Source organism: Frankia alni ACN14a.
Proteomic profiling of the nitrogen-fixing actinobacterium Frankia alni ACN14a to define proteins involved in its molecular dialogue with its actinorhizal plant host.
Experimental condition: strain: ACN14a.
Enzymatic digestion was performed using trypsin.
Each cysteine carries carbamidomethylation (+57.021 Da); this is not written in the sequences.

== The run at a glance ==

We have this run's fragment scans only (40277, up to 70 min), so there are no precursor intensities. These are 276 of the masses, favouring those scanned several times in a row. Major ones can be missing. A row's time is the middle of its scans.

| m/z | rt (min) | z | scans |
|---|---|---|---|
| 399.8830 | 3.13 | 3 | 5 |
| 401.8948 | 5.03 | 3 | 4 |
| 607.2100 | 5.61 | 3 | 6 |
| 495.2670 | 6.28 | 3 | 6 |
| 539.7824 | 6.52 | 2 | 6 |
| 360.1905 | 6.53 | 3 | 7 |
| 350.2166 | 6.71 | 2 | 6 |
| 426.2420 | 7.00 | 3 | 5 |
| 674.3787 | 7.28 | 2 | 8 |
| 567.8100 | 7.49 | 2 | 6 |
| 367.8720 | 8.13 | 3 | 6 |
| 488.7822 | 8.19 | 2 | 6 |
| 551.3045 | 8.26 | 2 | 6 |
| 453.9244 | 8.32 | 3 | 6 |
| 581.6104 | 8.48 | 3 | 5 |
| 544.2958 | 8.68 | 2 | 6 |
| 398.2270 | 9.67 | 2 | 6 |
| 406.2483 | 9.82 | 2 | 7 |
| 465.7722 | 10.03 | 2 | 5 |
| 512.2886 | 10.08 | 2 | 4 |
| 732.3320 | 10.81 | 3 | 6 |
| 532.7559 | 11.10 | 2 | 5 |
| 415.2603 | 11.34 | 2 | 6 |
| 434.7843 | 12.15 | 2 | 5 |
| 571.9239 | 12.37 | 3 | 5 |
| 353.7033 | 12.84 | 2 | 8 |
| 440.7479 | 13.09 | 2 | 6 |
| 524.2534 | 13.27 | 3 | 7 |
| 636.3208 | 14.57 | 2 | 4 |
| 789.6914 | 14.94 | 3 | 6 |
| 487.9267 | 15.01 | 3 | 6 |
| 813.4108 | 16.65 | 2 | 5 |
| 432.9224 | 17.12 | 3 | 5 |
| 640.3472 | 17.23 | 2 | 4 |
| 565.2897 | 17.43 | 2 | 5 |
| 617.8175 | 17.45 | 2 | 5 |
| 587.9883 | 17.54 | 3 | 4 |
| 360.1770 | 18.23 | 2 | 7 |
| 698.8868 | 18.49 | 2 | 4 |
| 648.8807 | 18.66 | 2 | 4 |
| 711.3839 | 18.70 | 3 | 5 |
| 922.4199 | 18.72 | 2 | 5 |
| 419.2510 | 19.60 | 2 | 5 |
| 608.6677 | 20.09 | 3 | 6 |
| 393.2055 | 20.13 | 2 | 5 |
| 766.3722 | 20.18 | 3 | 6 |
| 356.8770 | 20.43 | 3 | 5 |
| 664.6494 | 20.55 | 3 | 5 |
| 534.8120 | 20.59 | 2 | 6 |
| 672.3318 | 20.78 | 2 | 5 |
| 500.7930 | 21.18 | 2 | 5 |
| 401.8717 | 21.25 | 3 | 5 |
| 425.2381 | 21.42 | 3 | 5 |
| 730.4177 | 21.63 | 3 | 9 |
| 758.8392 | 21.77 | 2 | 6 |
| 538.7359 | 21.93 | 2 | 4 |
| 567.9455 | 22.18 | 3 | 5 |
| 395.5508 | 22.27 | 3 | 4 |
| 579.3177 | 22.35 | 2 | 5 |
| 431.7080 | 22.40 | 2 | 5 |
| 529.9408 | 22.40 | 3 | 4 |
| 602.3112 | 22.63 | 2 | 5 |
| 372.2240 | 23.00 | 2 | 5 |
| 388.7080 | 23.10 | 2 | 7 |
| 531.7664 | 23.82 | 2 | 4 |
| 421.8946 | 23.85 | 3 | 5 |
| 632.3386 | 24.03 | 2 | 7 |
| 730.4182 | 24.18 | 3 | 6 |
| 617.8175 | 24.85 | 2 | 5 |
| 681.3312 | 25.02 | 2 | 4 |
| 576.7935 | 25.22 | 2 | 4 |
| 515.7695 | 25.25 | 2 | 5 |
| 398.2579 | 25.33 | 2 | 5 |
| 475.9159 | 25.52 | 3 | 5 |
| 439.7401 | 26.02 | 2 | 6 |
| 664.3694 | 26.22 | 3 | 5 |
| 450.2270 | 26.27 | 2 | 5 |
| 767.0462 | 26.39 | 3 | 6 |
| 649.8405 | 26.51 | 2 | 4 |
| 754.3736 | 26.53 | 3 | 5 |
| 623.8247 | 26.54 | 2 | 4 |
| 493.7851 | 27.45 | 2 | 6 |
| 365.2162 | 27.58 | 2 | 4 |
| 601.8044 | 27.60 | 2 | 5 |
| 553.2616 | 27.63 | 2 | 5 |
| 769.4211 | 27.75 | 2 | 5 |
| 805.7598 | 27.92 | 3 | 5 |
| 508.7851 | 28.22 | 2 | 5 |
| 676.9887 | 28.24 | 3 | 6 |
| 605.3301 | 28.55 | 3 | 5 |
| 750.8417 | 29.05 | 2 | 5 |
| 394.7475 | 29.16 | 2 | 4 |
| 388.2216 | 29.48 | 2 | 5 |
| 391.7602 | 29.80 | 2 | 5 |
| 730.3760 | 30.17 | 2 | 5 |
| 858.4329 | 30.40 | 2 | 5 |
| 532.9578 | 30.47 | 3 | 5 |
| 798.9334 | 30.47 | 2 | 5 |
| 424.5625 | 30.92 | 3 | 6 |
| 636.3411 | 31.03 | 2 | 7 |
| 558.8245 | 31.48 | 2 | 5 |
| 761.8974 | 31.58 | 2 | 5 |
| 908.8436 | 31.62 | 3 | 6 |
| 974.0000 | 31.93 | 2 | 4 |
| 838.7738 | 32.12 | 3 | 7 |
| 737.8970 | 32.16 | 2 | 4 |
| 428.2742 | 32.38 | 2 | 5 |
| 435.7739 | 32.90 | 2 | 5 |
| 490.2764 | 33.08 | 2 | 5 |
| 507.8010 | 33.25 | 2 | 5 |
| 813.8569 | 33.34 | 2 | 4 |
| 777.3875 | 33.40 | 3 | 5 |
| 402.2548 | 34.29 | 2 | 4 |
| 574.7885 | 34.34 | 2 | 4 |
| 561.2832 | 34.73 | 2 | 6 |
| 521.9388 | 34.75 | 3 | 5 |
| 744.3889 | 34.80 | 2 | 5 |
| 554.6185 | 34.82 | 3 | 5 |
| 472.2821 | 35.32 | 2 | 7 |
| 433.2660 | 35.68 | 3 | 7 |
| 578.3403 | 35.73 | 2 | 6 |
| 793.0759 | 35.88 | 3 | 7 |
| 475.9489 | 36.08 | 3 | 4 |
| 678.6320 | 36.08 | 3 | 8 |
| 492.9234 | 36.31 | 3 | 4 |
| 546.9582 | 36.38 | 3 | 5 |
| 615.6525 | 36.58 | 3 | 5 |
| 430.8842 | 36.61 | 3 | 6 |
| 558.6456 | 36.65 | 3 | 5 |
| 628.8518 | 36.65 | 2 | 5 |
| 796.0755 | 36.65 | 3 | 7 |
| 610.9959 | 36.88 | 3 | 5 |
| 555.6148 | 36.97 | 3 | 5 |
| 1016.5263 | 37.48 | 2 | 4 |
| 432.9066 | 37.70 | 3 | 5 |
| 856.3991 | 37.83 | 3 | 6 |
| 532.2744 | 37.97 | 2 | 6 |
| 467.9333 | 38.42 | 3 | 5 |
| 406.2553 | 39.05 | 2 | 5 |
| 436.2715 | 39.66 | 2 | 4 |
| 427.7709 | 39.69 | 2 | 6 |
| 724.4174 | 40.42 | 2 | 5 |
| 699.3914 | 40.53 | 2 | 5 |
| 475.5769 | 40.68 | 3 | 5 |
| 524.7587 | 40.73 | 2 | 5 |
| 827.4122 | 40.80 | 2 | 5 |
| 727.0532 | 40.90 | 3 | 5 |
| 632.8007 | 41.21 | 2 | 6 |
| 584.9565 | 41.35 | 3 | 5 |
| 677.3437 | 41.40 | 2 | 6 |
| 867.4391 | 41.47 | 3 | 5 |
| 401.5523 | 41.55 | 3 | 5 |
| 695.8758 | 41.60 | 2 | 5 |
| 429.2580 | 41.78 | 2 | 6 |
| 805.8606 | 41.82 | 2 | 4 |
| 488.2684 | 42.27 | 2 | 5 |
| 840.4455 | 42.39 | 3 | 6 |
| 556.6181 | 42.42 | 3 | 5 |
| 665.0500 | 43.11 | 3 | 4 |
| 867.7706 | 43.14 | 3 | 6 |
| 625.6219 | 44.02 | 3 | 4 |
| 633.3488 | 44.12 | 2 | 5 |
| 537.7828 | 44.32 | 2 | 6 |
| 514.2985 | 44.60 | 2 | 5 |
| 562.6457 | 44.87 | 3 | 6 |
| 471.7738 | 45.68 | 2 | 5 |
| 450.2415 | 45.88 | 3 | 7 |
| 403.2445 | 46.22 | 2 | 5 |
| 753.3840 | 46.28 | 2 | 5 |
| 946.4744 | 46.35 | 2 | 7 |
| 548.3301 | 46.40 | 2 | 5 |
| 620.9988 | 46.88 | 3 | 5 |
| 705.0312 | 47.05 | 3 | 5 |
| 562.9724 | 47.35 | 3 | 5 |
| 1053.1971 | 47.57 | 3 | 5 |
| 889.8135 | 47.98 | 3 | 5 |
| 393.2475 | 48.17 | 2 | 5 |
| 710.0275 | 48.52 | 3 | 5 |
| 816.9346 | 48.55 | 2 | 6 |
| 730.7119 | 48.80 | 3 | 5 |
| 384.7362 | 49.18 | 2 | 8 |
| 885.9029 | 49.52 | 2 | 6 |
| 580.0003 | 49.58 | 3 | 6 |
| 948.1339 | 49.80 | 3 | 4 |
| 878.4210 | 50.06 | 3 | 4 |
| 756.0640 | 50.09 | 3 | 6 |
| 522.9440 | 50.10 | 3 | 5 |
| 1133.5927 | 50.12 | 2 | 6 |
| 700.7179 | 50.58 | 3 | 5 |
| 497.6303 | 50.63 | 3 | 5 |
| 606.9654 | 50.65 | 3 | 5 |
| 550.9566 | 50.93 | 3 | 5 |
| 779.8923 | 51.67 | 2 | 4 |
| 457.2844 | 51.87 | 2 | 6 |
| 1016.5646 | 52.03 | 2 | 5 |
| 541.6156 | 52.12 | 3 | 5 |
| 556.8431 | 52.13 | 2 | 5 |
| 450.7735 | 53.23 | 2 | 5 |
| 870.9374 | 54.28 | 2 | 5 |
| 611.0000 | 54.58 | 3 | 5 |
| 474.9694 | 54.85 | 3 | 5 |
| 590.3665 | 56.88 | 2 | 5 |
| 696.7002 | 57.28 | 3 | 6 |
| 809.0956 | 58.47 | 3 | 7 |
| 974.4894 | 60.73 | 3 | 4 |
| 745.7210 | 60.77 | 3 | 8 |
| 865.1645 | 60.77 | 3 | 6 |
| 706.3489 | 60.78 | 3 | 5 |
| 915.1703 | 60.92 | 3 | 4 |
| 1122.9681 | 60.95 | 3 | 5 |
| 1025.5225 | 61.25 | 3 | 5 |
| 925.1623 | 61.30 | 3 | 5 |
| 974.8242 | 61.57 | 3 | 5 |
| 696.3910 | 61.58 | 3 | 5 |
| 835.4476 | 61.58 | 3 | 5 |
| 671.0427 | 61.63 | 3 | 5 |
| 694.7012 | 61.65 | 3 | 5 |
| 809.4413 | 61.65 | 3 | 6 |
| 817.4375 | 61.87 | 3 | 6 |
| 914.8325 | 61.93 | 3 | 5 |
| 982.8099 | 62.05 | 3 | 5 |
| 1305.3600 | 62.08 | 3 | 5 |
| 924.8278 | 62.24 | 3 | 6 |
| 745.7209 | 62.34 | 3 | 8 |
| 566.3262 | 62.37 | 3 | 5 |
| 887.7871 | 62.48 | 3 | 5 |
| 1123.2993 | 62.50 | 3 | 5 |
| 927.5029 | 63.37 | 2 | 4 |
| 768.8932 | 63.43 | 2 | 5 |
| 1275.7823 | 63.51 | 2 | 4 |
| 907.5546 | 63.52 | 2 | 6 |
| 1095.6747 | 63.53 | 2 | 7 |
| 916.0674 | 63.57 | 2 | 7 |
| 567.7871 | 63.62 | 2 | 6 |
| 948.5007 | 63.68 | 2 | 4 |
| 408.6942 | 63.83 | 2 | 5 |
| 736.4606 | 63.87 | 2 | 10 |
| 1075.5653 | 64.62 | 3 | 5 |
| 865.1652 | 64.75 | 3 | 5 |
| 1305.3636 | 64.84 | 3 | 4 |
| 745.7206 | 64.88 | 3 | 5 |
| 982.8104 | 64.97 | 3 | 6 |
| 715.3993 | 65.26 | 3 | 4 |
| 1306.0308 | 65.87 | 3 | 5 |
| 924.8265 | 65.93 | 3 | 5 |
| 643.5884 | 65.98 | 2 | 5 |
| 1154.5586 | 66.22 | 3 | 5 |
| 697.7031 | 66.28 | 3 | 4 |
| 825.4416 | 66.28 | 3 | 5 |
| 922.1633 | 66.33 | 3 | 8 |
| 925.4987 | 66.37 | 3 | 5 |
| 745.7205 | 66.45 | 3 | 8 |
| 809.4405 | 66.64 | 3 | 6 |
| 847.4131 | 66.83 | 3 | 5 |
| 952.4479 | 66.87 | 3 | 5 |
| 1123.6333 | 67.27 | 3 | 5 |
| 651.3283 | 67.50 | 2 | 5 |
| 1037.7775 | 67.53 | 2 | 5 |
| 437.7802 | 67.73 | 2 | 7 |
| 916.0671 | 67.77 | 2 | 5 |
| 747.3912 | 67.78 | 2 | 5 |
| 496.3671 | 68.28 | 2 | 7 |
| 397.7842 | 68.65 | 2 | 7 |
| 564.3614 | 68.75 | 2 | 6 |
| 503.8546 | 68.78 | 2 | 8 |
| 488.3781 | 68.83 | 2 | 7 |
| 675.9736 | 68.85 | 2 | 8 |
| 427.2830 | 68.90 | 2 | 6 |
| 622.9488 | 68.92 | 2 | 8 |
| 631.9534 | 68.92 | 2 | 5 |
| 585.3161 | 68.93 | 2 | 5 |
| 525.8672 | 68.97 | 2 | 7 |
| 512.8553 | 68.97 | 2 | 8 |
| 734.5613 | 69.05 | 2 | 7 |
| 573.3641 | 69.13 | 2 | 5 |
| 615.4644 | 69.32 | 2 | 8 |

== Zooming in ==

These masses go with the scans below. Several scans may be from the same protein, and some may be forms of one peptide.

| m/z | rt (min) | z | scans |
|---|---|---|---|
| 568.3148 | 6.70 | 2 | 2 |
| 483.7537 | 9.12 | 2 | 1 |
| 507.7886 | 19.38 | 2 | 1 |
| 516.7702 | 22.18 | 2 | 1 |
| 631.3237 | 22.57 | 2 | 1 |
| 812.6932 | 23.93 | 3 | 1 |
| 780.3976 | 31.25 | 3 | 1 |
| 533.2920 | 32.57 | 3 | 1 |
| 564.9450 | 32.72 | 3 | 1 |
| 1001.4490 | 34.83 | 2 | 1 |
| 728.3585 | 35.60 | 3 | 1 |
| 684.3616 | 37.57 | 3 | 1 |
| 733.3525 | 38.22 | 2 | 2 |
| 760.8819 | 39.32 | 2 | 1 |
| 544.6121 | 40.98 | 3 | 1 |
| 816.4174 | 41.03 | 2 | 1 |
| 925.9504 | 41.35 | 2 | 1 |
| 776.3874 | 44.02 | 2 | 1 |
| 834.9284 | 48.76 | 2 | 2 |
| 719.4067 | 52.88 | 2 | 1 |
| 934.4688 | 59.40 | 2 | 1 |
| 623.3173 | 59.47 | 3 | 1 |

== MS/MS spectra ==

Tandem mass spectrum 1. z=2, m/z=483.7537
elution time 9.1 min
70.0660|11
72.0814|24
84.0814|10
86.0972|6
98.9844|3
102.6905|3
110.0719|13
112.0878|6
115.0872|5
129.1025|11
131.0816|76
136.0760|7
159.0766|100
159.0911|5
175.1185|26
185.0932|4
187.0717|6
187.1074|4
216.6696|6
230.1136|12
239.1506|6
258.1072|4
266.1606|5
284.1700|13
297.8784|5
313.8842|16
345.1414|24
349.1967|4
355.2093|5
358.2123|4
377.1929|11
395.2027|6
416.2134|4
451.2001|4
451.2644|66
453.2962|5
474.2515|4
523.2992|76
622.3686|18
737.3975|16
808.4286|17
Candidate: SAADVPAAHK
Estimated confidence: confident
Protein: DNA topoisomerase 1 (topA, Q0RBI4)
Peak labels:
* 284.1700 = y2
* 355.2093 = y3
* 523.2992 = y5
* 622.3686 = y6
* 737.3975 = y7
* 808.4286 = y8
* 159.0766 = b2
* 230.1136 = b3
* 345.1414 = b4
* 129.1025 = y1-H2O
* 266.1606 = y2-H2O
* 131.0816 = a2
* 187.0717 = int. AD
* 258.1072 = int. AAD
* 377.1929 = int. PAAH
* 70.0660 = immonium P
* 72.0814 = immonium V
* 84.0814 = immonium K-NH3
* 110.0719 = immonium H

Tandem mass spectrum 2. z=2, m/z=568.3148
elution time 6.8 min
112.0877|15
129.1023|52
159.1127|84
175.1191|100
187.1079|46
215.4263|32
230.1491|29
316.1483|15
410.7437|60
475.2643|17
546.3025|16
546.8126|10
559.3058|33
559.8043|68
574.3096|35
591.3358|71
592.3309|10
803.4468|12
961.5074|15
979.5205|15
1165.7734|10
Candidate: SVETKPYRR
Estimated confidence: confident
Protein: DNA topoisomerase 1 (topA, Q0RBI4)
Peak labels:
* 175.1191 = y1
* 591.3358 = y4
* 410.7437 = y6(2+)
* 475.2643 = y7(2+)
* 187.1079 = b2
* 316.1483 = b3
* 961.5074 = b8
* 574.3096 = y4-NH3
* 803.4468 = y6-NH3
* 159.1127 = a2
* 559.3058 = p-H2O(2+)
* 559.8043 = p-NH3(2+)
* 230.1491 = int. TK
* 112.0877 = immonium R-NH3

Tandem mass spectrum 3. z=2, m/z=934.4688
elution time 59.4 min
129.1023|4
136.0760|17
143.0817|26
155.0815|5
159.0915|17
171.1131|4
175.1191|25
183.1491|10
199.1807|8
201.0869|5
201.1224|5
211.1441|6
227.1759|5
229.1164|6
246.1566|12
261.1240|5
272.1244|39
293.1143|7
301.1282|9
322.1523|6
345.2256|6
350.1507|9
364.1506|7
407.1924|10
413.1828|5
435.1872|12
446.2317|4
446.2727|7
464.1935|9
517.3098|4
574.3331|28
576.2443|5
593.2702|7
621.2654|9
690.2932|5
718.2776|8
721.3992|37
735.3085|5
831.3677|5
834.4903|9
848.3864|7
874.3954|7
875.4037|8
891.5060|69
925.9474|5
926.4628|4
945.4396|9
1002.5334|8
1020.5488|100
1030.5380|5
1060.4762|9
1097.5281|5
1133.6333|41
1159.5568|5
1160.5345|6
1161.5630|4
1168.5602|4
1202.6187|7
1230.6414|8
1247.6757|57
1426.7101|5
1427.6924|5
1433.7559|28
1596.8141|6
Candidate: AAEYWNIEGLFGATVAR
Estimated confidence: confident
Protein: DNA topoisomerase 1 (topA, Q0RBI4)
Peak labels:
* 175.1191 = y1
* 246.1566 = y2
* 345.2256 = y3
* 446.2727 = y4
* 517.3098 = y5
* 574.3331 = y6
* 721.3992 = y7
* 834.4903 = y8
* 891.5060 = y9
* 1020.5488 = y10
* 1133.6333 = y11
* 1247.6757 = y12
* 1433.7559 = y13
* 1596.8141 = y14
* 143.0817 = b2
* 272.1244 = b3
* 435.1872 = b4
* 621.2654 = b5
* 735.3085 = b6
* 848.3864 = b7
* 1002.5334 = y10-H2O
* 1230.6414 = y12-NH3
* 718.2776 = b6-NH3
* 831.3677 = b7-NH3
* 407.1924 = a4
* 593.2702 = a5
* 171.1131 = int. GL
* 201.0869 = int. AE
* 201.1224 = int. TV
* 293.1143 = int. EY
* 301.1282 = int. WN
* 350.1507 = int. YW
* 364.1506 = int. AEY
* 464.1935 = int. YWN
* 136.0760 = immonium Y
* 159.0915 = immonium W

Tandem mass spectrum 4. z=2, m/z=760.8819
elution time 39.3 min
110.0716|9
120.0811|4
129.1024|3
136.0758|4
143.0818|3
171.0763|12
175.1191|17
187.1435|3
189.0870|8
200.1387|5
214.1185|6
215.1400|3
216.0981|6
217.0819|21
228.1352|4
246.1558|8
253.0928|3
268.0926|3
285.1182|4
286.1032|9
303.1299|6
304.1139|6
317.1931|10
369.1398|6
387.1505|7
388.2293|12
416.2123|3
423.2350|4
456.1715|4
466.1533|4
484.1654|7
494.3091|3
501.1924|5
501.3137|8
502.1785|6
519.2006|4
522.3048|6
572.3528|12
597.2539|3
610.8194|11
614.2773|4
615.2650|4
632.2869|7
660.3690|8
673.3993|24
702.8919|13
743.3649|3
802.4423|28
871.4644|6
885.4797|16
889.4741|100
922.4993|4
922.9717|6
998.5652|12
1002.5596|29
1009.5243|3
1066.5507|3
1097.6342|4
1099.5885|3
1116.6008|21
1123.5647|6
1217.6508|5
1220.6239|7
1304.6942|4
Candidate: TDSTNLSETALAAAR
Estimated confidence: confident
Protein: DNA topoisomerase 1 (topA, Q0RBI4)
Peak labels:
* 175.1191 = y1
* 246.1558 = y2
* 317.1931 = y3
* 388.2293 = y4
* 501.3137 = y5
* 572.3528 = y6
* 673.3993 = y7
* 802.4423 = y8
* 889.4741 = y9
* 1002.5596 = y10
* 1116.6008 = y11
* 1217.6508 = y12
* 217.0819 = b2
* 304.1139 = b3
* 519.2006 = b5
* 632.2869 = b6
* 871.4644 = y9-H2O
* 286.1032 = b3-H2O
* 387.1505 = b4-H2O
* 501.1924 = b5-H2O
* 502.1785 = b5-NH3
* 614.2773 = b6-H2O
* 615.2650 = b6-NH3
* 189.0870 = a2
* 143.0818 = int. AA
* 200.1387 = int. NL-CO
* 214.1185 = int. AAA
* 216.0981 = int. TN
* 228.1352 = int. NL
* 285.1182 = int. STN-H2O
* 303.1299 = int. STN
* 416.2123 = int. STNL
Likely interfering peptide: LATHVLPSVGQLER (2+, m/z 760.43): b4 423.2350, b5 522.3048, y8 885.4797, y9 998.5652, y10 1097.6342

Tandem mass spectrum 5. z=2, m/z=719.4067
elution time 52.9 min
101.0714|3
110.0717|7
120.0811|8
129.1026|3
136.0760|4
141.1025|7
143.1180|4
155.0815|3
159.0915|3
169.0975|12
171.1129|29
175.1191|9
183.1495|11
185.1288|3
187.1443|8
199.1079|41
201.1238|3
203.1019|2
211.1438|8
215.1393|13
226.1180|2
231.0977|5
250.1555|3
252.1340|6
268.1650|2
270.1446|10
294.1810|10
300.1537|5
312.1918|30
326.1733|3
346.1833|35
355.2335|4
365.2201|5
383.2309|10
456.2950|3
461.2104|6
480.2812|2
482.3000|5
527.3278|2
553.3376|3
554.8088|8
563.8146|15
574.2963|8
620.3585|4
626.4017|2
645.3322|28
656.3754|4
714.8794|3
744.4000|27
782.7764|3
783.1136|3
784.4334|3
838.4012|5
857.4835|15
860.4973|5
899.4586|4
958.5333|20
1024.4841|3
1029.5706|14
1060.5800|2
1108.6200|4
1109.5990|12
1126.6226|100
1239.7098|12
Candidate: TPLPATLVALDGNR
Estimated confidence: confident
Protein: DNA topoisomerase 1 (topA, Q0RBI4)
Peak labels:
* 175.1191 = y1
* 346.1833 = y3
* 461.2104 = y4
* 574.2963 = y5
* 645.3322 = y6
* 744.4000 = y7
* 857.4835 = y8
* 958.5333 = y9
* 1029.5706 = y10
* 1126.6226 = y11
* 563.8146 = y11(2+)
* 1239.7098 = y12
* 620.3585 = y12(2+)
* 199.1079 = b2
* 312.1918 = b3
* 480.2812 = b5
* 1108.6200 = y11-H2O
* 1109.5990 = y11-NH3
* 554.8088 = y11-H2O(2+)
* 294.1810 = b3-H2O
* 171.1129 = a2
* 141.1025 = int. PA-CO
* 169.0975 = int. PA
* 183.1495 = int. PL-CO
* 185.1288 = int. AL
* 187.1443 = int. TL-CO
* 211.1438 = int. PL
* 215.1393 = int. TL
* 252.1340 = int. PAT-H2O
* 270.1446 = int. PAT
* 300.1537 = int. ALD
* 383.2309 = int. LPAT
* 482.3000 = int. PATLV
* 553.3376 = int. PATLVA
Likely interfering peptide: TEFAESFVAPAIR (2+, m/z 719.37): b2 231.0977, y4 456.2950, y5 527.3278, y6 626.4017, y8 860.4973, y10 1060.5800

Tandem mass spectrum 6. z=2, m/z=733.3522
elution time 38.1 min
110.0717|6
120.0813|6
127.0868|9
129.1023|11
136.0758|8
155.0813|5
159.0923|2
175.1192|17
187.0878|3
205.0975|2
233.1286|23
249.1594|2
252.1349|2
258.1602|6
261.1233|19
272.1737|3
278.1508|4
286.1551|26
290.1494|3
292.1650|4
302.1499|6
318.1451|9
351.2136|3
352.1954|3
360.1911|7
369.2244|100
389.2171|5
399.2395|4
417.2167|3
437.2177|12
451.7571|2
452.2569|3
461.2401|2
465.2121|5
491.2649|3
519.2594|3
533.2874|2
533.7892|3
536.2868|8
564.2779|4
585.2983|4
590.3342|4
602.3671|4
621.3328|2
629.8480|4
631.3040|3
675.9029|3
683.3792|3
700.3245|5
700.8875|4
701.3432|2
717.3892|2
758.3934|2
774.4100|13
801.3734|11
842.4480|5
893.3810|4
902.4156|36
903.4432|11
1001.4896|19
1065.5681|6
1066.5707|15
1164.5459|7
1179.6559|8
Candidate: FGPYVTTDTDPPR
Estimated confidence: confident
Protein: DNA topoisomerase 1 (topA, Q0RBI4)
Peak labels:
* 175.1192 = y1
* 272.1737 = y2
* 369.2244 = y3
* 585.2983 = y5
* 700.3245 = y6
* 801.3734 = y7
* 902.4156 = y8
* 1001.4896 = y9
* 1164.5459 = y10
* 631.3040 = y11(2+)
* 205.0975 = b2
* 302.1499 = b3
* 465.2121 = b4
* 564.2779 = b5
* 351.2136 = y3-H2O
* 352.1954 = y3-NH3
* 187.0878 = b2-H2O
* 437.2177 = a4
* 536.2868 = a5
* 127.0868 = int. GP-CO
* 155.0813 = int. GP
* 233.1286 = int. PY-CO
* 261.1233 = int. PY
* 318.1451 = int. GPY
* 360.1911 = int. PYV
* 461.2401 = int. PYVT
* 120.0813 = immonium F
* 136.0758 = immonium Y
Likely interfering peptide: VWIYKGDIVQSR (2+, m/z 732.40): b2 286.1551, b3 399.2395, y6 717.3892, y7 774.4100, y9 1065.5681

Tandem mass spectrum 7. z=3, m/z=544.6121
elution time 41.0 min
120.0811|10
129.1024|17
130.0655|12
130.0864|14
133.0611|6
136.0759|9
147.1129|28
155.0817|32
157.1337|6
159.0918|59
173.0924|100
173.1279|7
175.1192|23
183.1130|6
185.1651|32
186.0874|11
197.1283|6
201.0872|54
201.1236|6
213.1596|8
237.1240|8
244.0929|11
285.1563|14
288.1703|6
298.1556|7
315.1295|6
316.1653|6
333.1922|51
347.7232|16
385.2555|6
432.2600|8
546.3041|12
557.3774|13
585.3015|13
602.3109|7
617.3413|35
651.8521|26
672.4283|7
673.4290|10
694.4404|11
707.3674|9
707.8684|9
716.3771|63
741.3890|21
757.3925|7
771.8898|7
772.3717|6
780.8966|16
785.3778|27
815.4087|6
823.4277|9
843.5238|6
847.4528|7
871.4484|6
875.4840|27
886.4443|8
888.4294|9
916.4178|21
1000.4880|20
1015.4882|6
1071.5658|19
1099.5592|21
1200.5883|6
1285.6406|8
Candidate: AEEVRAEMVANVWK
Estimated confidence: confident
Protein: Biotin carboxyl carrier protein (FRAAL6005, Q0RD44)
Peak labels:
* 147.1129 = y1
* 333.1922 = y2
* 432.2600 = y3
* 546.3041 = y4
* 617.3413 = y5
* 847.4528 = y7
* 602.3109 = y10(2+)
* 651.8521 = y11(2+)
* 716.3771 = y12(2+)
* 780.8966 = y13(2+)
* 201.0872 = b2
* 585.3015 = b5
* 785.3778 = b7
* 916.4178 = b8
* 1015.4882 = b9
* 129.1024 = y1-H2O
* 130.0864 = y1-NH3
* 316.1653 = y2-NH3
* 707.3674 = y12-H2O(2+)
* 707.8684 = y12-NH3(2+)
* 771.8898 = y13-H2O(2+)
* 772.3717 = y13-NH3(2+)
* 173.0924 = a2
* 888.4294 = a8
* 186.0874 = int. AN
* 285.1563 = int. VAN
* 159.0918 = immonium W

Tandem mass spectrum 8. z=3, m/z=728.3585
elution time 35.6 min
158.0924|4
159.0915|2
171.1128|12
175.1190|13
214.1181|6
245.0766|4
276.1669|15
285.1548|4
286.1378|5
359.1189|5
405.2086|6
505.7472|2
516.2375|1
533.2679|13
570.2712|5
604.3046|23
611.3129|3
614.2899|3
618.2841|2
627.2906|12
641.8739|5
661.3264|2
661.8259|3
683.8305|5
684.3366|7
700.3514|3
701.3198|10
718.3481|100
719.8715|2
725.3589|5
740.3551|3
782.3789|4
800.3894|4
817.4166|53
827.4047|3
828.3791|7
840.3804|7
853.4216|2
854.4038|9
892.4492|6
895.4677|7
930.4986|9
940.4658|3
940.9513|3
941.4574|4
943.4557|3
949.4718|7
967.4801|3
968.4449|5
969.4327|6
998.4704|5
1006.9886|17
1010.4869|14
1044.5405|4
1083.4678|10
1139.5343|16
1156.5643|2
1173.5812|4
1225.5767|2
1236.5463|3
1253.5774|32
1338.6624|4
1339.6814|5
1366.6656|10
Candidate: AVDNPREIDENLVNAQETR
Estimated confidence: confident
Protein: DNA topoisomerase 1 (topA, Q0RBI4)
Peak labels:
* 175.1190 = y1
* 276.1669 = y2
* 405.2086 = y3
* 533.2679 = y4
* 604.3046 = y5
* 718.3481 = y6
* 817.4166 = y7
* 930.4986 = y8
* 1044.5405 = y9
* 1173.5812 = y10
* 892.4492 = y15(2+)
* 949.4718 = y16(2+)
* 1006.9886 = y17(2+)
* 171.1128 = b2
* 286.1378 = b3
* 782.3789 = b7
* 895.4677 = b8
* 1010.4869 = b9
* 505.7472 = b9(2+)
* 1139.5343 = b10
* 570.2712 = b10(2+)
* 1253.5774 = b11
* 627.2906 = b11(2+)
* 1366.6656 = b12
* 683.8305 = b12(2+)
* 158.0924 = y1-NH3
* 516.2375 = y4-NH3
* 701.3198 = y6-NH3
* 800.3894 = y7-NH3
* 1156.5643 = y10-NH3
* 940.4658 = y16-H2O(2+)
* 940.9513 = y16-NH3(2+)
* 998.4704 = y17-NH3(2+)
* 1236.5463 = b11-NH3
* 618.2841 = b11-H2O(2+)
* 1225.5767 = a11
* 1338.6624 = a12
* 214.1181 = int. VN
* 245.0766 = int. DE
* 285.1548 = int. VNA
* 359.1189 = int. DEN
* 611.3129 = int. PREID
* 740.3551 = int. PREIDE
* 684.3366 = b12(2+) M+1
* 941.4574 = y16-NH3(2+) M+1

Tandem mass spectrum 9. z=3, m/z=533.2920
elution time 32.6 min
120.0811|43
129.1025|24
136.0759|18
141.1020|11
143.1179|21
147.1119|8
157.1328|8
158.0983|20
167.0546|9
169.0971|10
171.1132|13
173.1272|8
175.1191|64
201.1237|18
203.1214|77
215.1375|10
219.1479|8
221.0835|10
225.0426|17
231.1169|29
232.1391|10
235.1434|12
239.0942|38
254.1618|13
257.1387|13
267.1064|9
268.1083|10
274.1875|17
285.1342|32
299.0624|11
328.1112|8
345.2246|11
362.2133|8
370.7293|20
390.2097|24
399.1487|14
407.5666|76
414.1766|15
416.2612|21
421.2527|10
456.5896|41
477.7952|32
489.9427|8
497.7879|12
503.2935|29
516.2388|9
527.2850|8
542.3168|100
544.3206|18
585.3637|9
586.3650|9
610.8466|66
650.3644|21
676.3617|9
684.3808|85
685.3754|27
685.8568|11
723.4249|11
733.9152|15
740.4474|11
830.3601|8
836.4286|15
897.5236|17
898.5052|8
Candidate: MVFHEITPQAIRR
Estimated confidence: confident
Protein: DNA topoisomerase 1 (topA, Q0RBI4)
Peak labels:
* 175.1191 = y1
* 740.4474 = y6
* 370.7293 = y6(2+)
* 421.2527 = y7(2+)
* 477.7952 = y8(2+)
* 542.3168 = y9(2+)
* 610.8466 = y10(2+)
* 407.5666 = y10(3+)
* 684.3808 = y11(2+)
* 456.5896 = y11(3+)
* 733.9152 = y12(2+)
* 231.1169 = b2
* 723.4249 = y6-NH3
* 362.2133 = y6-NH3(2+)
* 203.1214 = a2
* 527.2850 = p-H2O(3+)
* 215.1375 = int. IT
* 257.1387 = int. FH-CO
* 267.1064 = int. HE
* 285.1342 = int. FH
* 414.1766 = int. FHE
* 120.0811 = immonium F
Likely interfering peptide: ETDAFLAGSR (2+, m/z 533.76): y4 390.2097, y5 503.2935, y6 650.3644, y8 836.4286

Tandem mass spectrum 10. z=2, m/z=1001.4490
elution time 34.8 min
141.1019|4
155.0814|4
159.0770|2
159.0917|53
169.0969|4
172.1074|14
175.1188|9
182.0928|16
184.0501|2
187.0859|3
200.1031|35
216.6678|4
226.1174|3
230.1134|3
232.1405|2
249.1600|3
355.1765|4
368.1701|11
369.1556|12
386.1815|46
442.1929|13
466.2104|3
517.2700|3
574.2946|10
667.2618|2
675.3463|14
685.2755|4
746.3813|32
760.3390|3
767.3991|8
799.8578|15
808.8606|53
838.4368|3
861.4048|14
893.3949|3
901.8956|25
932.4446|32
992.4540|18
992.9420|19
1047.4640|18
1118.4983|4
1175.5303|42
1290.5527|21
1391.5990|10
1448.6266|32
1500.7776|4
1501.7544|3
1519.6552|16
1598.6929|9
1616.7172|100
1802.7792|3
Candidate: QAWPAGTDGADADATGGGVER
Estimated confidence: confident
Protein: DNA topoisomerase 1 (topA, Q0RBI4)
Peak labels:
* 175.1188 = y1
* 517.2700 = y5
* 574.2946 = y6
* 675.3463 = y7
* 746.3813 = y8
* 861.4048 = y9
* 932.4446 = y10
* 1047.4640 = y11
* 1118.4983 = y12
* 1175.5303 = y13
* 1290.5527 = y14
* 1391.5990 = y15
* 1448.6266 = y16
* 1519.6552 = y17
* 760.3390 = y17(2+)
* 1616.7172 = y18
* 808.8606 = y18(2+)
* 1802.7792 = y19
* 901.8956 = y19(2+)
* 200.1031 = b2
* 386.1815 = b3
* 1598.6929 = y18-H2O
* 799.8578 = y18-H2O(2+)
* 893.3949 = y19-NH3(2+)
* 182.0928 = b2-H2O
* 368.1701 = b3-H2O
* 369.1556 = b3-NH3
* 466.2104 = b4-NH3
* 172.1074 = a2
* 992.4540 = p-H2O(2+)
* 992.9420 = p-NH3(2+)
* 141.1019 = int. PA-CO
* 159.0770 = int. GT
* 169.0969 = int. PA
* 226.1174 = int. PAG
* 230.1134 = int. AGT
* 355.1765 = int. AWP
* 442.1929 = int. PAGTD
* 159.0917 = immonium W

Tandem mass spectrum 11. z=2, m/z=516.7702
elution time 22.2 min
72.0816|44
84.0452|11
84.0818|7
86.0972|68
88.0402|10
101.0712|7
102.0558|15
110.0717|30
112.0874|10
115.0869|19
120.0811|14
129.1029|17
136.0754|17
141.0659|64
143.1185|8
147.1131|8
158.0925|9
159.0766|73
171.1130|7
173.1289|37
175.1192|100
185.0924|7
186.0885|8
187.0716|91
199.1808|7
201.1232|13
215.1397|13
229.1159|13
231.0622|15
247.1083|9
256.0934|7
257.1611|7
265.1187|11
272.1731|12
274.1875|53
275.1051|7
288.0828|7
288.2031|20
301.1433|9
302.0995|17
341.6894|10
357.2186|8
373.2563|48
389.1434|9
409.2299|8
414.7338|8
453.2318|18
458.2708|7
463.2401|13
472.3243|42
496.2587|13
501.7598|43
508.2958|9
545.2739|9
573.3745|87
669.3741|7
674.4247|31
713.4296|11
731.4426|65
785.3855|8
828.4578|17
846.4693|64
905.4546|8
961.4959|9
Candidate: ADDGTTVVVR
Estimated confidence: confident
Protein: DNA topoisomerase 1 (topA, Q0RBI4)
Peak labels:
* 175.1192 = y1
* 274.1875 = y2
* 373.2563 = y3
* 472.3243 = y4
* 573.3745 = y5
* 674.4247 = y6
* 731.4426 = y7
* 846.4693 = y8
* 961.4959 = y9
* 187.0716 = b2
* 302.0995 = b3
* 158.0925 = y1-NH3
* 257.1611 = y2-NH3
* 713.4296 = y7-H2O
* 357.2186 = y7-H2O(2+)
* 828.4578 = y8-H2O
* 414.7338 = y8-H2O(2+)
* 159.0766 = a2
* 173.1289 = int. TV-CO
* 201.1232 = int. TV
* 231.0622 = int. DD
* 288.0828 = int. DDG
* 72.0816 = immonium V
* 88.0402 = immonium D
* 112.0874 = immonium R-NH3

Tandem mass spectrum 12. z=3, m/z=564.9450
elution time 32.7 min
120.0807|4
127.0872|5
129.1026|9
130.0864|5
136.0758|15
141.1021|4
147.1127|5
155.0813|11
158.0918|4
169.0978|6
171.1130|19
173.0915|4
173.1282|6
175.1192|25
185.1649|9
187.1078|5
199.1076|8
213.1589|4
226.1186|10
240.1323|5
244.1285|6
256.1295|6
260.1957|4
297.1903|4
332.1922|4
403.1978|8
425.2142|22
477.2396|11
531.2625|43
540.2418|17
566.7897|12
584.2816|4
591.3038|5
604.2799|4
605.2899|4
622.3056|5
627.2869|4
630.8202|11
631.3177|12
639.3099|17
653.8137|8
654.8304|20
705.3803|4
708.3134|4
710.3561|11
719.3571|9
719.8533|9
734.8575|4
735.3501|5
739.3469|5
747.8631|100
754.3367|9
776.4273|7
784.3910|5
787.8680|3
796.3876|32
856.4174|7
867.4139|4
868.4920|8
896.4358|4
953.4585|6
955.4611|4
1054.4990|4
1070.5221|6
Candidate: TPGEVRGELDVDSYR
Estimated confidence: confident
Protein: DNA topoisomerase 1 (topA, Q0RBI4)
Peak labels:
* 175.1192 = y1
* 425.2142 = y3
* 540.2418 = y4
* 639.3099 = y5
* 754.3367 = y6
* 867.4139 = y7
* 654.8304 = y11(2+)
* 719.3571 = y12(2+)
* 747.8631 = y13(2+)
* 796.3876 = y14(2+)
* 531.2625 = y14(3+)
* 199.1076 = b2
* 256.1295 = b3
* 158.0918 = y1-NH3
* 739.3469 = y13-NH3(2+)
* 787.8680 = y14-NH3(2+)
* 171.1130 = a2
* 127.0872 = int. PG-CO
* 155.0813 = int. PG
* 136.0758 = immonium Y
* 719.8533 = y12(2+) M+1

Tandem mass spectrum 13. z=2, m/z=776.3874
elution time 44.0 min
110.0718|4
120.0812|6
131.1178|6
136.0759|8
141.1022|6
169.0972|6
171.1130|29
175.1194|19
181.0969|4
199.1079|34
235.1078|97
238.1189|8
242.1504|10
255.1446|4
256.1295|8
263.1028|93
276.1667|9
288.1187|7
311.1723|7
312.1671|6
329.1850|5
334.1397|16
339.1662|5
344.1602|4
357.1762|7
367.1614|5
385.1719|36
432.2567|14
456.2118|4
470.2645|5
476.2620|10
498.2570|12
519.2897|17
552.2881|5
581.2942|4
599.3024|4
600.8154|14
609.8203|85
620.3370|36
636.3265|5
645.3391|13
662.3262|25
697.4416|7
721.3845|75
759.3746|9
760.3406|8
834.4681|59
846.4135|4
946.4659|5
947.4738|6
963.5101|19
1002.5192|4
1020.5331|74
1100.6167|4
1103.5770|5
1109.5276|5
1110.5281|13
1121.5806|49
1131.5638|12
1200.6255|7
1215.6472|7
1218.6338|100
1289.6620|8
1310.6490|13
Candidate: DFAPTGELTTSGVTR
Estimated confidence: confident
Protein: DNA topoisomerase 1 (topA, Q0RBI4)
Peak labels:
* 175.1194 = y1
* 276.1667 = y2
* 432.2567 = y4
* 519.2897 = y5
* 620.3370 = y6
* 721.3845 = y7
* 834.4681 = y8
* 963.5101 = y9
* 1020.5331 = y10
* 1121.5806 = y11
* 1218.6338 = y12
* 609.8203 = y12(2+)
* 1289.6620 = y13
* 645.3391 = y13(2+)
* 263.1028 = b2
* 334.1397 = b3
* 1002.5192 = y10-H2O
* 1103.5770 = y11-H2O
* 552.2881 = y11-H2O(2+)
* 1200.6255 = y12-H2O
* 600.8154 = y12-H2O(2+)
* 235.1078 = a2
* 141.1022 = int. AP-CO
* 169.0972 = int. AP
* 171.1130 = int. PT-CO
* 181.0969 = int. PT-H2O
* 199.1079 = int. PT
* 238.1189 = int. PTG-H2O
* 256.1295 = int. PTG
* 288.1187 = int. TGE
* 385.1719 = int. PTGE
* 498.2570 = int. PTGEL
* 599.3024 = int. PTGELT
* 120.0812 = immonium F

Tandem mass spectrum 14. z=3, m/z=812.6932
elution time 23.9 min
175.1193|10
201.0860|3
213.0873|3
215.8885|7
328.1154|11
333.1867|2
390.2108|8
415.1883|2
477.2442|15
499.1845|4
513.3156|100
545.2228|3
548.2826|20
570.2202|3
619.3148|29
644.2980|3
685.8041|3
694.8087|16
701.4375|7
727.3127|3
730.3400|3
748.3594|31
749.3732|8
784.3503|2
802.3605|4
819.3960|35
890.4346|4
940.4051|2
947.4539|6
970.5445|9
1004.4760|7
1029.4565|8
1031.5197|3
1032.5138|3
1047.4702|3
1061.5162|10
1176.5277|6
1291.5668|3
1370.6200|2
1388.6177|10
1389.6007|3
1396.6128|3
Candidate: VGEESAATGSSAPDDGGGAAEAASGGTR picked at isotope +1
Estimated confidence: confident
Protein: DNA topoisomerase 1 (topA, Q0RBI4)
Peak labels:
* 175.1193 = y1
* 333.1867 = y3
* 390.2108 = y4
* 477.2442 = y5
* 548.2826 = y6
* 619.3148 = y7
* 748.3594 = y8
* 819.3960 = y9
* 890.4346 = y10
* 947.4539 = y11
* 1004.4760 = y12
* 1061.5162 = y13
* 1176.5277 = y14
* 1291.5668 = y15
* 1388.6177 = y16
* 694.8087 = y16(2+)
* 415.1883 = b4
* 644.2980 = b7
* 802.3605 = b9
* 1047.4702 = b12
* 730.3400 = y8-H2O
* 1370.6200 = y16-H2O
* 685.8041 = y16-H2O(2+)
* 727.3127 = b8-H2O
* 784.3503 = b9-H2O
* 1029.4565 = b12-H2O
* 201.0860 = int. AE
* 213.0873 = int. PD
* 328.1154 = int. PDD

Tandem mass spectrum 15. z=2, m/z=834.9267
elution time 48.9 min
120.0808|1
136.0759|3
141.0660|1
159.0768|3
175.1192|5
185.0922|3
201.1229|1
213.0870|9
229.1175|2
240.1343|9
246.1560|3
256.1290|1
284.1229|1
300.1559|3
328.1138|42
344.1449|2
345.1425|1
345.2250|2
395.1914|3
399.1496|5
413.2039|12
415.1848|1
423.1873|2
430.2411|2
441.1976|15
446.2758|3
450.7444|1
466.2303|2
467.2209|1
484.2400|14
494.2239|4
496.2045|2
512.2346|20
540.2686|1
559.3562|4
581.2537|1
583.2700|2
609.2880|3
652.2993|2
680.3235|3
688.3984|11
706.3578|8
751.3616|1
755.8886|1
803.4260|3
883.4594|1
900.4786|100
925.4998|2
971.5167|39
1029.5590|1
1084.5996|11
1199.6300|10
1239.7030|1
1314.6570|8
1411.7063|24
Candidate: ASVPDDLAPDELTVAR
Estimated confidence: confident
Protein: DNA topoisomerase 1 (topA, Q0RBI4)
Peak labels:
* 175.1192 = y1
* 246.1560 = y2
* 345.2250 = y3
* 446.2758 = y4
* 559.3562 = y5
* 688.3984 = y6
* 803.4260 = y7
* 900.4786 = y8
* 450.7444 = y8(2+)
* 971.5167 = y9
* 1084.5996 = y10
* 1199.6300 = y11
* 1314.6570 = y12
* 1411.7063 = y13
* 706.3578 = y13(2+)
* 755.8886 = y14(2+)
* 159.0768 = b2
* 883.4594 = y8-NH3
* 141.0660 = b2-H2O
* 240.1343 = b3-H2O
* 680.3235 = b7-H2O
* 751.3616 = b8-H2O
* 185.0922 = int. PD-CO
* 201.1229 = int. TV
* 213.0870 = int. PD
* 229.1175 = int. DL
* 284.1229 = int. APD
* 300.1559 = int. DLA
* 328.1138 = int. PDD
* 344.1449 = int. DDL
* 415.1848 = int. DDLA
* 441.1976 = int. PDDL
* 512.2346 = int. PDDLA
* 609.2880 = int. PDDLAP

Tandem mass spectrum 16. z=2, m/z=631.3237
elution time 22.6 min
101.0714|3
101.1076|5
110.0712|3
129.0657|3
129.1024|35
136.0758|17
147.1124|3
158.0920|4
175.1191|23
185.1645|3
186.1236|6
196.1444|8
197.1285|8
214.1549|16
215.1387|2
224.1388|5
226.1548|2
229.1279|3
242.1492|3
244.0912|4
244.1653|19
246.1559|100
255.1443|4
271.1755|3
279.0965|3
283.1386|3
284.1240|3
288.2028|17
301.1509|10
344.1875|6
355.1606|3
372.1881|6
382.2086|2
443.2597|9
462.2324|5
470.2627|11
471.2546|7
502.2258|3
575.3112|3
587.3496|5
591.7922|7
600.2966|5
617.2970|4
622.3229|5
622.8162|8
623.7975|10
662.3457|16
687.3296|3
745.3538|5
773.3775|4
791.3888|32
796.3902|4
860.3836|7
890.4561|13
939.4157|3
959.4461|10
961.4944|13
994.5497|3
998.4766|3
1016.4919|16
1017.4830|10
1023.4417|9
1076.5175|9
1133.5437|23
Candidate: KGDAVESITDAR
Estimated confidence: confident
Protein: DNA topoisomerase 1 (topA, Q0RBI4)
Peak labels:
* 175.1191 = y1
* 246.1559 = y2
* 462.2324 = y4
* 575.3112 = y5
* 662.3457 = y6
* 791.3888 = y7
* 890.4561 = y8
* 961.4944 = y9
* 1076.5175 = y10
* 1133.5437 = y11
* 186.1236 = b2
* 301.1509 = b3
* 372.1881 = b4
* 471.2546 = b5
* 600.2966 = b6
* 687.3296 = b7
* 1016.4919 = b10
* 158.0920 = y1-NH3
* 229.1279 = y2-NH3
* 773.3775 = y7-H2O
* 283.1386 = b3-H2O
* 284.1240 = b3-NH3
* 355.1606 = b4-NH3
* 998.4766 = b10-H2O
* 101.1076 = a1
* 443.2597 = a5
* 622.3229 = p-H2O(2+)
* 197.1285 = int. IT-H2O
* 215.1387 = int. IT
* 244.0912 = int. GDA

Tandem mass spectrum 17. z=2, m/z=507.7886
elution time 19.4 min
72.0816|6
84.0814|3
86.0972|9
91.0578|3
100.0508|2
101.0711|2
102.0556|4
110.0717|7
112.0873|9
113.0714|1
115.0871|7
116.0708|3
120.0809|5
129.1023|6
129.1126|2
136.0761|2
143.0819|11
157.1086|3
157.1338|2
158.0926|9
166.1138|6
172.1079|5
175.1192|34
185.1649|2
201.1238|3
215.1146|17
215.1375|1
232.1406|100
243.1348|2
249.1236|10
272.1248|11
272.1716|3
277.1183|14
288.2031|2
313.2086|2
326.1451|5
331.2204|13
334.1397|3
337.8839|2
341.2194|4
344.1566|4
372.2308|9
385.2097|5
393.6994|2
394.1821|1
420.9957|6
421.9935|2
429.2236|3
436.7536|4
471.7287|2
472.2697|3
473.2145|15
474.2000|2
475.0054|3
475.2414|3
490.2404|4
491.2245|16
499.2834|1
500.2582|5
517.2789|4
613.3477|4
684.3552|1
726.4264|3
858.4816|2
Candidate: AAELLADRR
Estimated confidence: confident
Protein: DNA topoisomerase 1 (topA, Q0RBI4)
Peak labels:
* 175.1192 = y1
* 331.2204 = y2
* 372.2308 = y6(2+)
* 436.7536 = y7(2+)
* 472.2697 = y8(2+)
* 143.0819 = b2
* 272.1248 = b3
* 385.2097 = b4
* 684.3552 = b7
* 157.1086 = y1-H2O
* 158.0926 = y1-NH3
* 313.2086 = y2-H2O
* 429.2236 = y3-NH3
* 500.2582 = y4-NH3
* 613.3477 = y5-NH3
* 726.4264 = y6-NH3
* 115.0871 = a2
* 86.0972 = immonium L/I
* 102.0556 = immonium E
* 112.0873 = immonium R-NH3
* 129.1126 = immonium R

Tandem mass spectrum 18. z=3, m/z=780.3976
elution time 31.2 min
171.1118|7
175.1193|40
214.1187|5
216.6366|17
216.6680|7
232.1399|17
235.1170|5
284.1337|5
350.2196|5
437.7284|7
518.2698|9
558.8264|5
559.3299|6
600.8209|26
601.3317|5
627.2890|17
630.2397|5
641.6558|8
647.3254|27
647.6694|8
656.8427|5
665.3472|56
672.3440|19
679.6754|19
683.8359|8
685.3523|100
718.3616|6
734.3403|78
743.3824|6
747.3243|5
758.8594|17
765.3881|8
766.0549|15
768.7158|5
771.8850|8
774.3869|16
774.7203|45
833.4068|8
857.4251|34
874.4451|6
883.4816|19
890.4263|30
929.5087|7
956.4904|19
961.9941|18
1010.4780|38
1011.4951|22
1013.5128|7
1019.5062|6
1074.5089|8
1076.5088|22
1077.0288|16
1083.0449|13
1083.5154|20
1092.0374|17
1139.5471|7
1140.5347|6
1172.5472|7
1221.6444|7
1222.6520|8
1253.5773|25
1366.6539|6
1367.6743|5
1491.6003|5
Compared with scan 8, the neutral mass is about 156.12 Da heavier. Recurring here: that scan's b2, b9, b10, b11, b11(2+), b12, b12(2+) and y1. Moved by the same mass: that scan's y6 to 874.4451 (y7 here).
Candidate: AVDNPREIDENLVNAQETRR
Estimated confidence: probable
Protein: DNA topoisomerase 1 (topA, Q0RBI4)
Peak labels:
* 175.1193 = y1
* 216.6366 = y3(2+)
* 874.4451 = y7
* 437.7284 = y7(2+)
* 600.8209 = y10(2+)
* 665.3472 = y11(2+)
* 685.3523 = y17(3+)
* 171.1118 = b2
* 1010.4780 = b9
* 1139.5471 = b10
* 1253.5773 = b11
* 627.2890 = b11(2+)
* 1366.6539 = b12
* 683.8359 = b12(2+)
* 1083.0449 = b19(2+)
* 672.3440 = y5-NH3
* 743.3824 = y6-NH3
* 857.4251 = y7-NH3
* 956.4904 = y8-NH3
* 656.8427 = y11-NH3(2+)
* 961.9941 = y16-NH3(2+)
* 1076.5088 = y18-NH3(2+)
* 1074.5089 = b19-NH3(2+)
* 774.3869 = p-H2O(3+)
* 774.7203 = p-NH3(3+)
* 214.1187 = int. VN

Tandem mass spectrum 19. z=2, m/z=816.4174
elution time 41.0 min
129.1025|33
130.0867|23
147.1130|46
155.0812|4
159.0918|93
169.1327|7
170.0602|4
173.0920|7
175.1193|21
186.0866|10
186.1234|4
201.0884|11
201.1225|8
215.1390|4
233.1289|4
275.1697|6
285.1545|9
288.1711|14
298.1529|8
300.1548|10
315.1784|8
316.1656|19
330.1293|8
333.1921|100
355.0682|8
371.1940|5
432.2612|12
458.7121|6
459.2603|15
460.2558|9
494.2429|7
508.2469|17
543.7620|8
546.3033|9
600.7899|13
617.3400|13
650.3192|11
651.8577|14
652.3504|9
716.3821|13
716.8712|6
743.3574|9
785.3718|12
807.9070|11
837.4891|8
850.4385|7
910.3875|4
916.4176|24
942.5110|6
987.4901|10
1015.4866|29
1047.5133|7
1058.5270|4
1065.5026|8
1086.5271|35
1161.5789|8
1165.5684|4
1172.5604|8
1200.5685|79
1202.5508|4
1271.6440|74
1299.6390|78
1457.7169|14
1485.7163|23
Same neutral mass as scan 7, at another charge and at about the same time. Recurring here: scan 7's b9, y1, y2, y3, y4, y5, y11(2+) and y12(2+).
Candidate: AEEVRAEMVANVWK
Estimated confidence: confident
Protein: Biotin carboxyl carrier protein (FRAAL6005, Q0RD44)
Peak labels:
* 147.1130 = y1
* 333.1921 = y2
* 432.2612 = y3
* 546.3033 = y4
* 617.3400 = y5
* 1047.5133 = y9
* 651.8577 = y11(2+)
* 716.3821 = y12(2+)
* 201.0884 = b2
* 330.1293 = b3
* 785.3718 = b7
* 916.4176 = b8
* 458.7121 = b8(2+)
* 1015.4866 = b9
* 508.2469 = b9(2+)
* 1086.5271 = b10
* 543.7620 = b10(2+)
* 1200.5685 = b11
* 600.7899 = b11(2+)
* 1299.6390 = b12
* 650.3192 = b12(2+)
* 1485.7163 = b13
* 743.3574 = b13(2+)
* 129.1025 = y1-H2O
* 130.0867 = y1-NH3
* 316.1656 = y2-NH3
* 173.0920 = a2
* 987.4901 = a9
* 1058.5270 = a10
* 1271.6440 = a12
* 1457.7169 = a13
* 807.9070 = p-NH3(2+)
* 186.0866 = int. AN
* 285.1545 = int. VAN
* 159.0918 = immonium W

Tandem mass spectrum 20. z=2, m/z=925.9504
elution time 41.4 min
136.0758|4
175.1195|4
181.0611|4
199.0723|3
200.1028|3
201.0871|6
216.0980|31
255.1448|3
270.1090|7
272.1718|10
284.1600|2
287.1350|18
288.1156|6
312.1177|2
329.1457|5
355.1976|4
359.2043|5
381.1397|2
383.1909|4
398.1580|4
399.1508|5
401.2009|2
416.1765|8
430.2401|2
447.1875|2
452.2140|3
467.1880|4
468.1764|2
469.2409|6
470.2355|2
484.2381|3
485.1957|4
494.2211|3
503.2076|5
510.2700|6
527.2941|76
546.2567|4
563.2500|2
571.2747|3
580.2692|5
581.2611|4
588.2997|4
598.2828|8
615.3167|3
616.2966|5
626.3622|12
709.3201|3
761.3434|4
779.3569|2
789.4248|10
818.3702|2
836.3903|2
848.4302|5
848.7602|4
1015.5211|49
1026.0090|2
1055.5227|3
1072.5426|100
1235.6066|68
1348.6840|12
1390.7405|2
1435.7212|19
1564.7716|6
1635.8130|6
Candidate: SQAESLYGPEYVPASPR
Estimated confidence: confident
Protein: DNA topoisomerase 1 (topA, Q0RBI4)
Peak labels:
* 175.1195 = y1
* 272.1718 = y2
* 359.2043 = y3
* 430.2401 = y4
* 527.2941 = y5
* 626.3622 = y6
* 789.4248 = y7
* 1015.5211 = y9
* 1072.5426 = y10
* 1235.6066 = y11
* 1348.6840 = y12
* 1435.7212 = y13
* 1564.7716 = y14
* 1635.8130 = y15
* 216.0980 = b2
* 287.1350 = b3
* 416.1765 = b4
* 503.2076 = b5
* 616.2966 = b6
* 779.3569 = b7
* 255.1448 = y2-NH3
* 510.2700 = y5-NH3
* 1055.5227 = y10-NH3
* 199.0723 = b2-NH3
* 270.1090 = b3-NH3
* 399.1508 = b4-NH3
* 485.1957 = b5-H2O
* 598.2828 = b6-H2O
* 761.3434 = b7-H2O
* 818.3702 = b8-H2O
* 588.2997 = a6
* 200.1028 = int. QA
* 201.0871 = int. AE
* 329.1457 = int. QAE
* 355.1976 = int. VPAS
* 401.2009 = int. AESL
* 447.1875 = int. YGPE
* 136.0758 = immonium Y

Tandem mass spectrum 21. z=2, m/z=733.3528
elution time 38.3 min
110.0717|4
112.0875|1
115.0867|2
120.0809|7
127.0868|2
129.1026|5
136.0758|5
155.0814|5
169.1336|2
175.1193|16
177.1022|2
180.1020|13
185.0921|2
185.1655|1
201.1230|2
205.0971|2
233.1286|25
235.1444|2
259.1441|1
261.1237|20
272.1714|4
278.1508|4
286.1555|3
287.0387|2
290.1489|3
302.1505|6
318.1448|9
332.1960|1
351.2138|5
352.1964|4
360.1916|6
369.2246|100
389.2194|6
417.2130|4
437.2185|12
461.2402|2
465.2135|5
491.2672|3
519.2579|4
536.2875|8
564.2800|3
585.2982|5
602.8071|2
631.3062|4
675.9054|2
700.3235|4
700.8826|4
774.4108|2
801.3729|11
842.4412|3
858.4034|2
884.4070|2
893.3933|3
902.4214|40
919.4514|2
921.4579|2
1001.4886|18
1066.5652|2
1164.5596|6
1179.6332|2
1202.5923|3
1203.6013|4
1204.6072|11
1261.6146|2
The same precursor as scan 6 and at about the same time. Shared peaks include that scan's y3, y5, y6, y7, y8, y9, y10 and y11(2+).
Candidate: FGPYVTTDTDPPR
Estimated confidence: confident
Protein: DNA topoisomerase 1 (topA, Q0RBI4)
Peak labels:
* 175.1193 = y1
* 272.1714 = y2
* 369.2246 = y3
* 585.2982 = y5
* 700.3235 = y6
* 801.3729 = y7
* 902.4214 = y8
* 1001.4886 = y9
* 1164.5596 = y10
* 1261.6146 = y11
* 631.3062 = y11(2+)
* 205.0971 = b2
* 302.1505 = b3
* 465.2135 = b4
* 564.2800 = b5
* 351.2138 = y3-H2O
* 352.1964 = y3-NH3
* 884.4070 = y8-H2O
* 177.1022 = a2
* 437.2185 = a4
* 536.2875 = a5
* 127.0868 = int. GP-CO
* 155.0814 = int. GP
* 201.1230 = int. VT
* 233.1286 = int. PY-CO
* 261.1237 = int. PY
* 318.1448 = int. GPY
* 360.1916 = int. PYV
* 417.2130 = int. GPYV
* 461.2402 = int. PYVT
* 112.0875 = immonium R-NH3
* 120.0809 = immonium F
* 136.0758 = immonium Y

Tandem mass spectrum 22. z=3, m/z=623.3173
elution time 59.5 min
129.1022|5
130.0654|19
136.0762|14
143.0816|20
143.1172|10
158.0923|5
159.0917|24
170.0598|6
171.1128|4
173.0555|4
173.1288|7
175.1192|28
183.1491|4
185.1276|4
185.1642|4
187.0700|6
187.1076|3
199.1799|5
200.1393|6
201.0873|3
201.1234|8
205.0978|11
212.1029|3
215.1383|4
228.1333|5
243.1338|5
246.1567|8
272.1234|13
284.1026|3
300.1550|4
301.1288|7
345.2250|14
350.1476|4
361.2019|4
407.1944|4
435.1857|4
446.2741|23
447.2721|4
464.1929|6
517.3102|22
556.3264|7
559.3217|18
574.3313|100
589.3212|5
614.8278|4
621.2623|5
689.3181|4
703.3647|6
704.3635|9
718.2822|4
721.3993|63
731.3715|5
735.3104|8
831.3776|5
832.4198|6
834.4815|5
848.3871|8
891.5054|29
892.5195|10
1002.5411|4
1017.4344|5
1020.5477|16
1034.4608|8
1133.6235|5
Same neutral mass as scan 3, at another charge and at about the same time. Shared peaks include scan 3's y4, y5, y6, y7, y8, y9, y10 and y11.
Candidate: AAEYWNIEGLFGATVAR
Estimated confidence: confident
Protein: DNA topoisomerase 1 (topA, Q0RBI4)
Peak labels:
* 175.1192 = y1
* 246.1567 = y2
* 345.2250 = y3
* 446.2741 = y4
* 517.3102 = y5
* 574.3313 = y6
* 721.3993 = y7
* 361.2019 = y7(2+)
* 834.4815 = y8
* 891.5054 = y9
* 1020.5477 = y10
* 1133.6235 = y11
* 143.0816 = b2
* 272.1234 = b3
* 435.1857 = b4
* 621.2623 = b5
* 735.3104 = b6
* 848.3871 = b7
* 1034.4608 = b9
* 158.0923 = y1-NH3
* 556.3264 = y6-H2O
* 1002.5411 = y10-H2O
* 718.2822 = b6-NH3
* 1017.4344 = b9-NH3
* 407.1944 = a4
* 143.1172 = int. GL-CO
* 171.1128 = int. GL
* 173.1288 = int. TV-CO
* 187.0700 = int. EG
* 200.1393 = int. NI-CO
* 201.0873 = int. AE
* 201.1234 = int. TV
* 205.0978 = int. FG
* 215.1383 = int. IE-CO
* 228.1333 = int. NI
* 243.1338 = int. IE
* 300.1550 = int. IEG
* 301.1288 = int. WN
* 350.1476 = int. YW
* 464.1929 = int. YWN
* 136.0762 = immonium Y
* 159.0917 = immonium W

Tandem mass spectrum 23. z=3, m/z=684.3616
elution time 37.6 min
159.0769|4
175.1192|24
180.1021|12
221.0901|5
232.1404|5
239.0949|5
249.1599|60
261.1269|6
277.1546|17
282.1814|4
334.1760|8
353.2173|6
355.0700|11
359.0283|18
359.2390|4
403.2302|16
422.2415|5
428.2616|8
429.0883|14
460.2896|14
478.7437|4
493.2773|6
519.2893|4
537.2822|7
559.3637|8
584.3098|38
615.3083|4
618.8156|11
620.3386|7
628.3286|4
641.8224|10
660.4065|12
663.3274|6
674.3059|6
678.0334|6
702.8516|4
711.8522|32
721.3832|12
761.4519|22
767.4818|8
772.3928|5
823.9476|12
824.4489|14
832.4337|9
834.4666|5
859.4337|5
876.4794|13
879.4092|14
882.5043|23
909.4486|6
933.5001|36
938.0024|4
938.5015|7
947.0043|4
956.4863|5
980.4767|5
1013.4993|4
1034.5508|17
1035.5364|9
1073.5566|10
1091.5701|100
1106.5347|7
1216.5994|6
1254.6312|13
Candidate: IATGRDFAPTGELTTSGVTR picked at isotope +1
Estimated confidence: probable
Protein: DNA topoisomerase 1 (topA, Q0RBI4)
Peak labels:
* 175.1192 = y1
* 519.2893 = y5
* 620.3386 = y6
* 721.3832 = y7
* 834.4666 = y8
* 832.4337 = b8
* 1216.5994 = b12
* 1013.4993 = b10-NH3

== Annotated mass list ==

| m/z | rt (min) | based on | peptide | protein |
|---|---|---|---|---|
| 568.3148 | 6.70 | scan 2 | SVETKPYRR | topA |
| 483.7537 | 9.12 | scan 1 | SAADVPAAHK | topA |
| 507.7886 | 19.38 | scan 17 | AAELLADRR | topA |
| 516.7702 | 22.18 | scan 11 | ADDGTTVVVR | topA |
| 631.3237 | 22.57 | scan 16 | KGDAVESITDAR | topA |
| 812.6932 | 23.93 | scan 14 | VGEESAATGSSAPDDGGGAAEAASGGTR picked at isotope +1 | topA |
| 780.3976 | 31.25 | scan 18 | AVDNPREIDENLVNAQETRR | topA |
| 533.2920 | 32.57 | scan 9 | MVFHEITPQAIRR | topA |
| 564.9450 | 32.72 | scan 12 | TPGEVRGELDVDSYR | topA |
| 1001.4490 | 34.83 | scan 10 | QAWPAGTDGADADATGGGVER | topA |
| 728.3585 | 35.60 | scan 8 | AVDNPREIDENLVNAQETR | topA |
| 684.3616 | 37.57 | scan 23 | IATGRDFAPTGELTTSGVTR picked at isotope +1 | topA |
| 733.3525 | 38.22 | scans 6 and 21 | FGPYVTTDTDPPR | topA |
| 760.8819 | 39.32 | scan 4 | TDSTNLSETALAAAR | topA |
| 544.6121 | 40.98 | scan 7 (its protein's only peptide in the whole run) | AEEVRAEMVANVWK | Biotin carboxyl carrier protein (Q0RD44) (rests on one peptide) |
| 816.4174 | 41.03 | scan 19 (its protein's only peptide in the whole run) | AEEVRAEMVANVWK | Biotin carboxyl carrier protein (Q0RD44) (rests on one peptide) |
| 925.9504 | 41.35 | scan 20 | SQAESLYGPEYVPASPR | topA |
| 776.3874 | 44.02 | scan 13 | DFAPTGELTTSGVTR | topA |
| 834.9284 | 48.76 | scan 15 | ASVPDDLAPDELTVAR | topA |
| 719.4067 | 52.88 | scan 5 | TPLPATLVALDGNR | topA |
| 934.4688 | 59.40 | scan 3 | AAEYWNIEGLFGATVAR | topA |
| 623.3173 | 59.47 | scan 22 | AAEYWNIEGLFGATVAR | topA |

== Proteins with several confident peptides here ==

- Scans 1, 2, 3, 4, 5, 6, 8, 9, 10, 11, 12, 13, 14, 15, 16, 17, 18, 20, 21, 22 and 23: 19 peptides of DNA topoisomerase 1 (topA, Q0RBI4). These scans cover residues 82-91, 163-195, 242-313, 335-343, 387-418, 443-457, 686-695, 710-725, 756-768, 895-915 and 1006-1033 of its 1036 residues.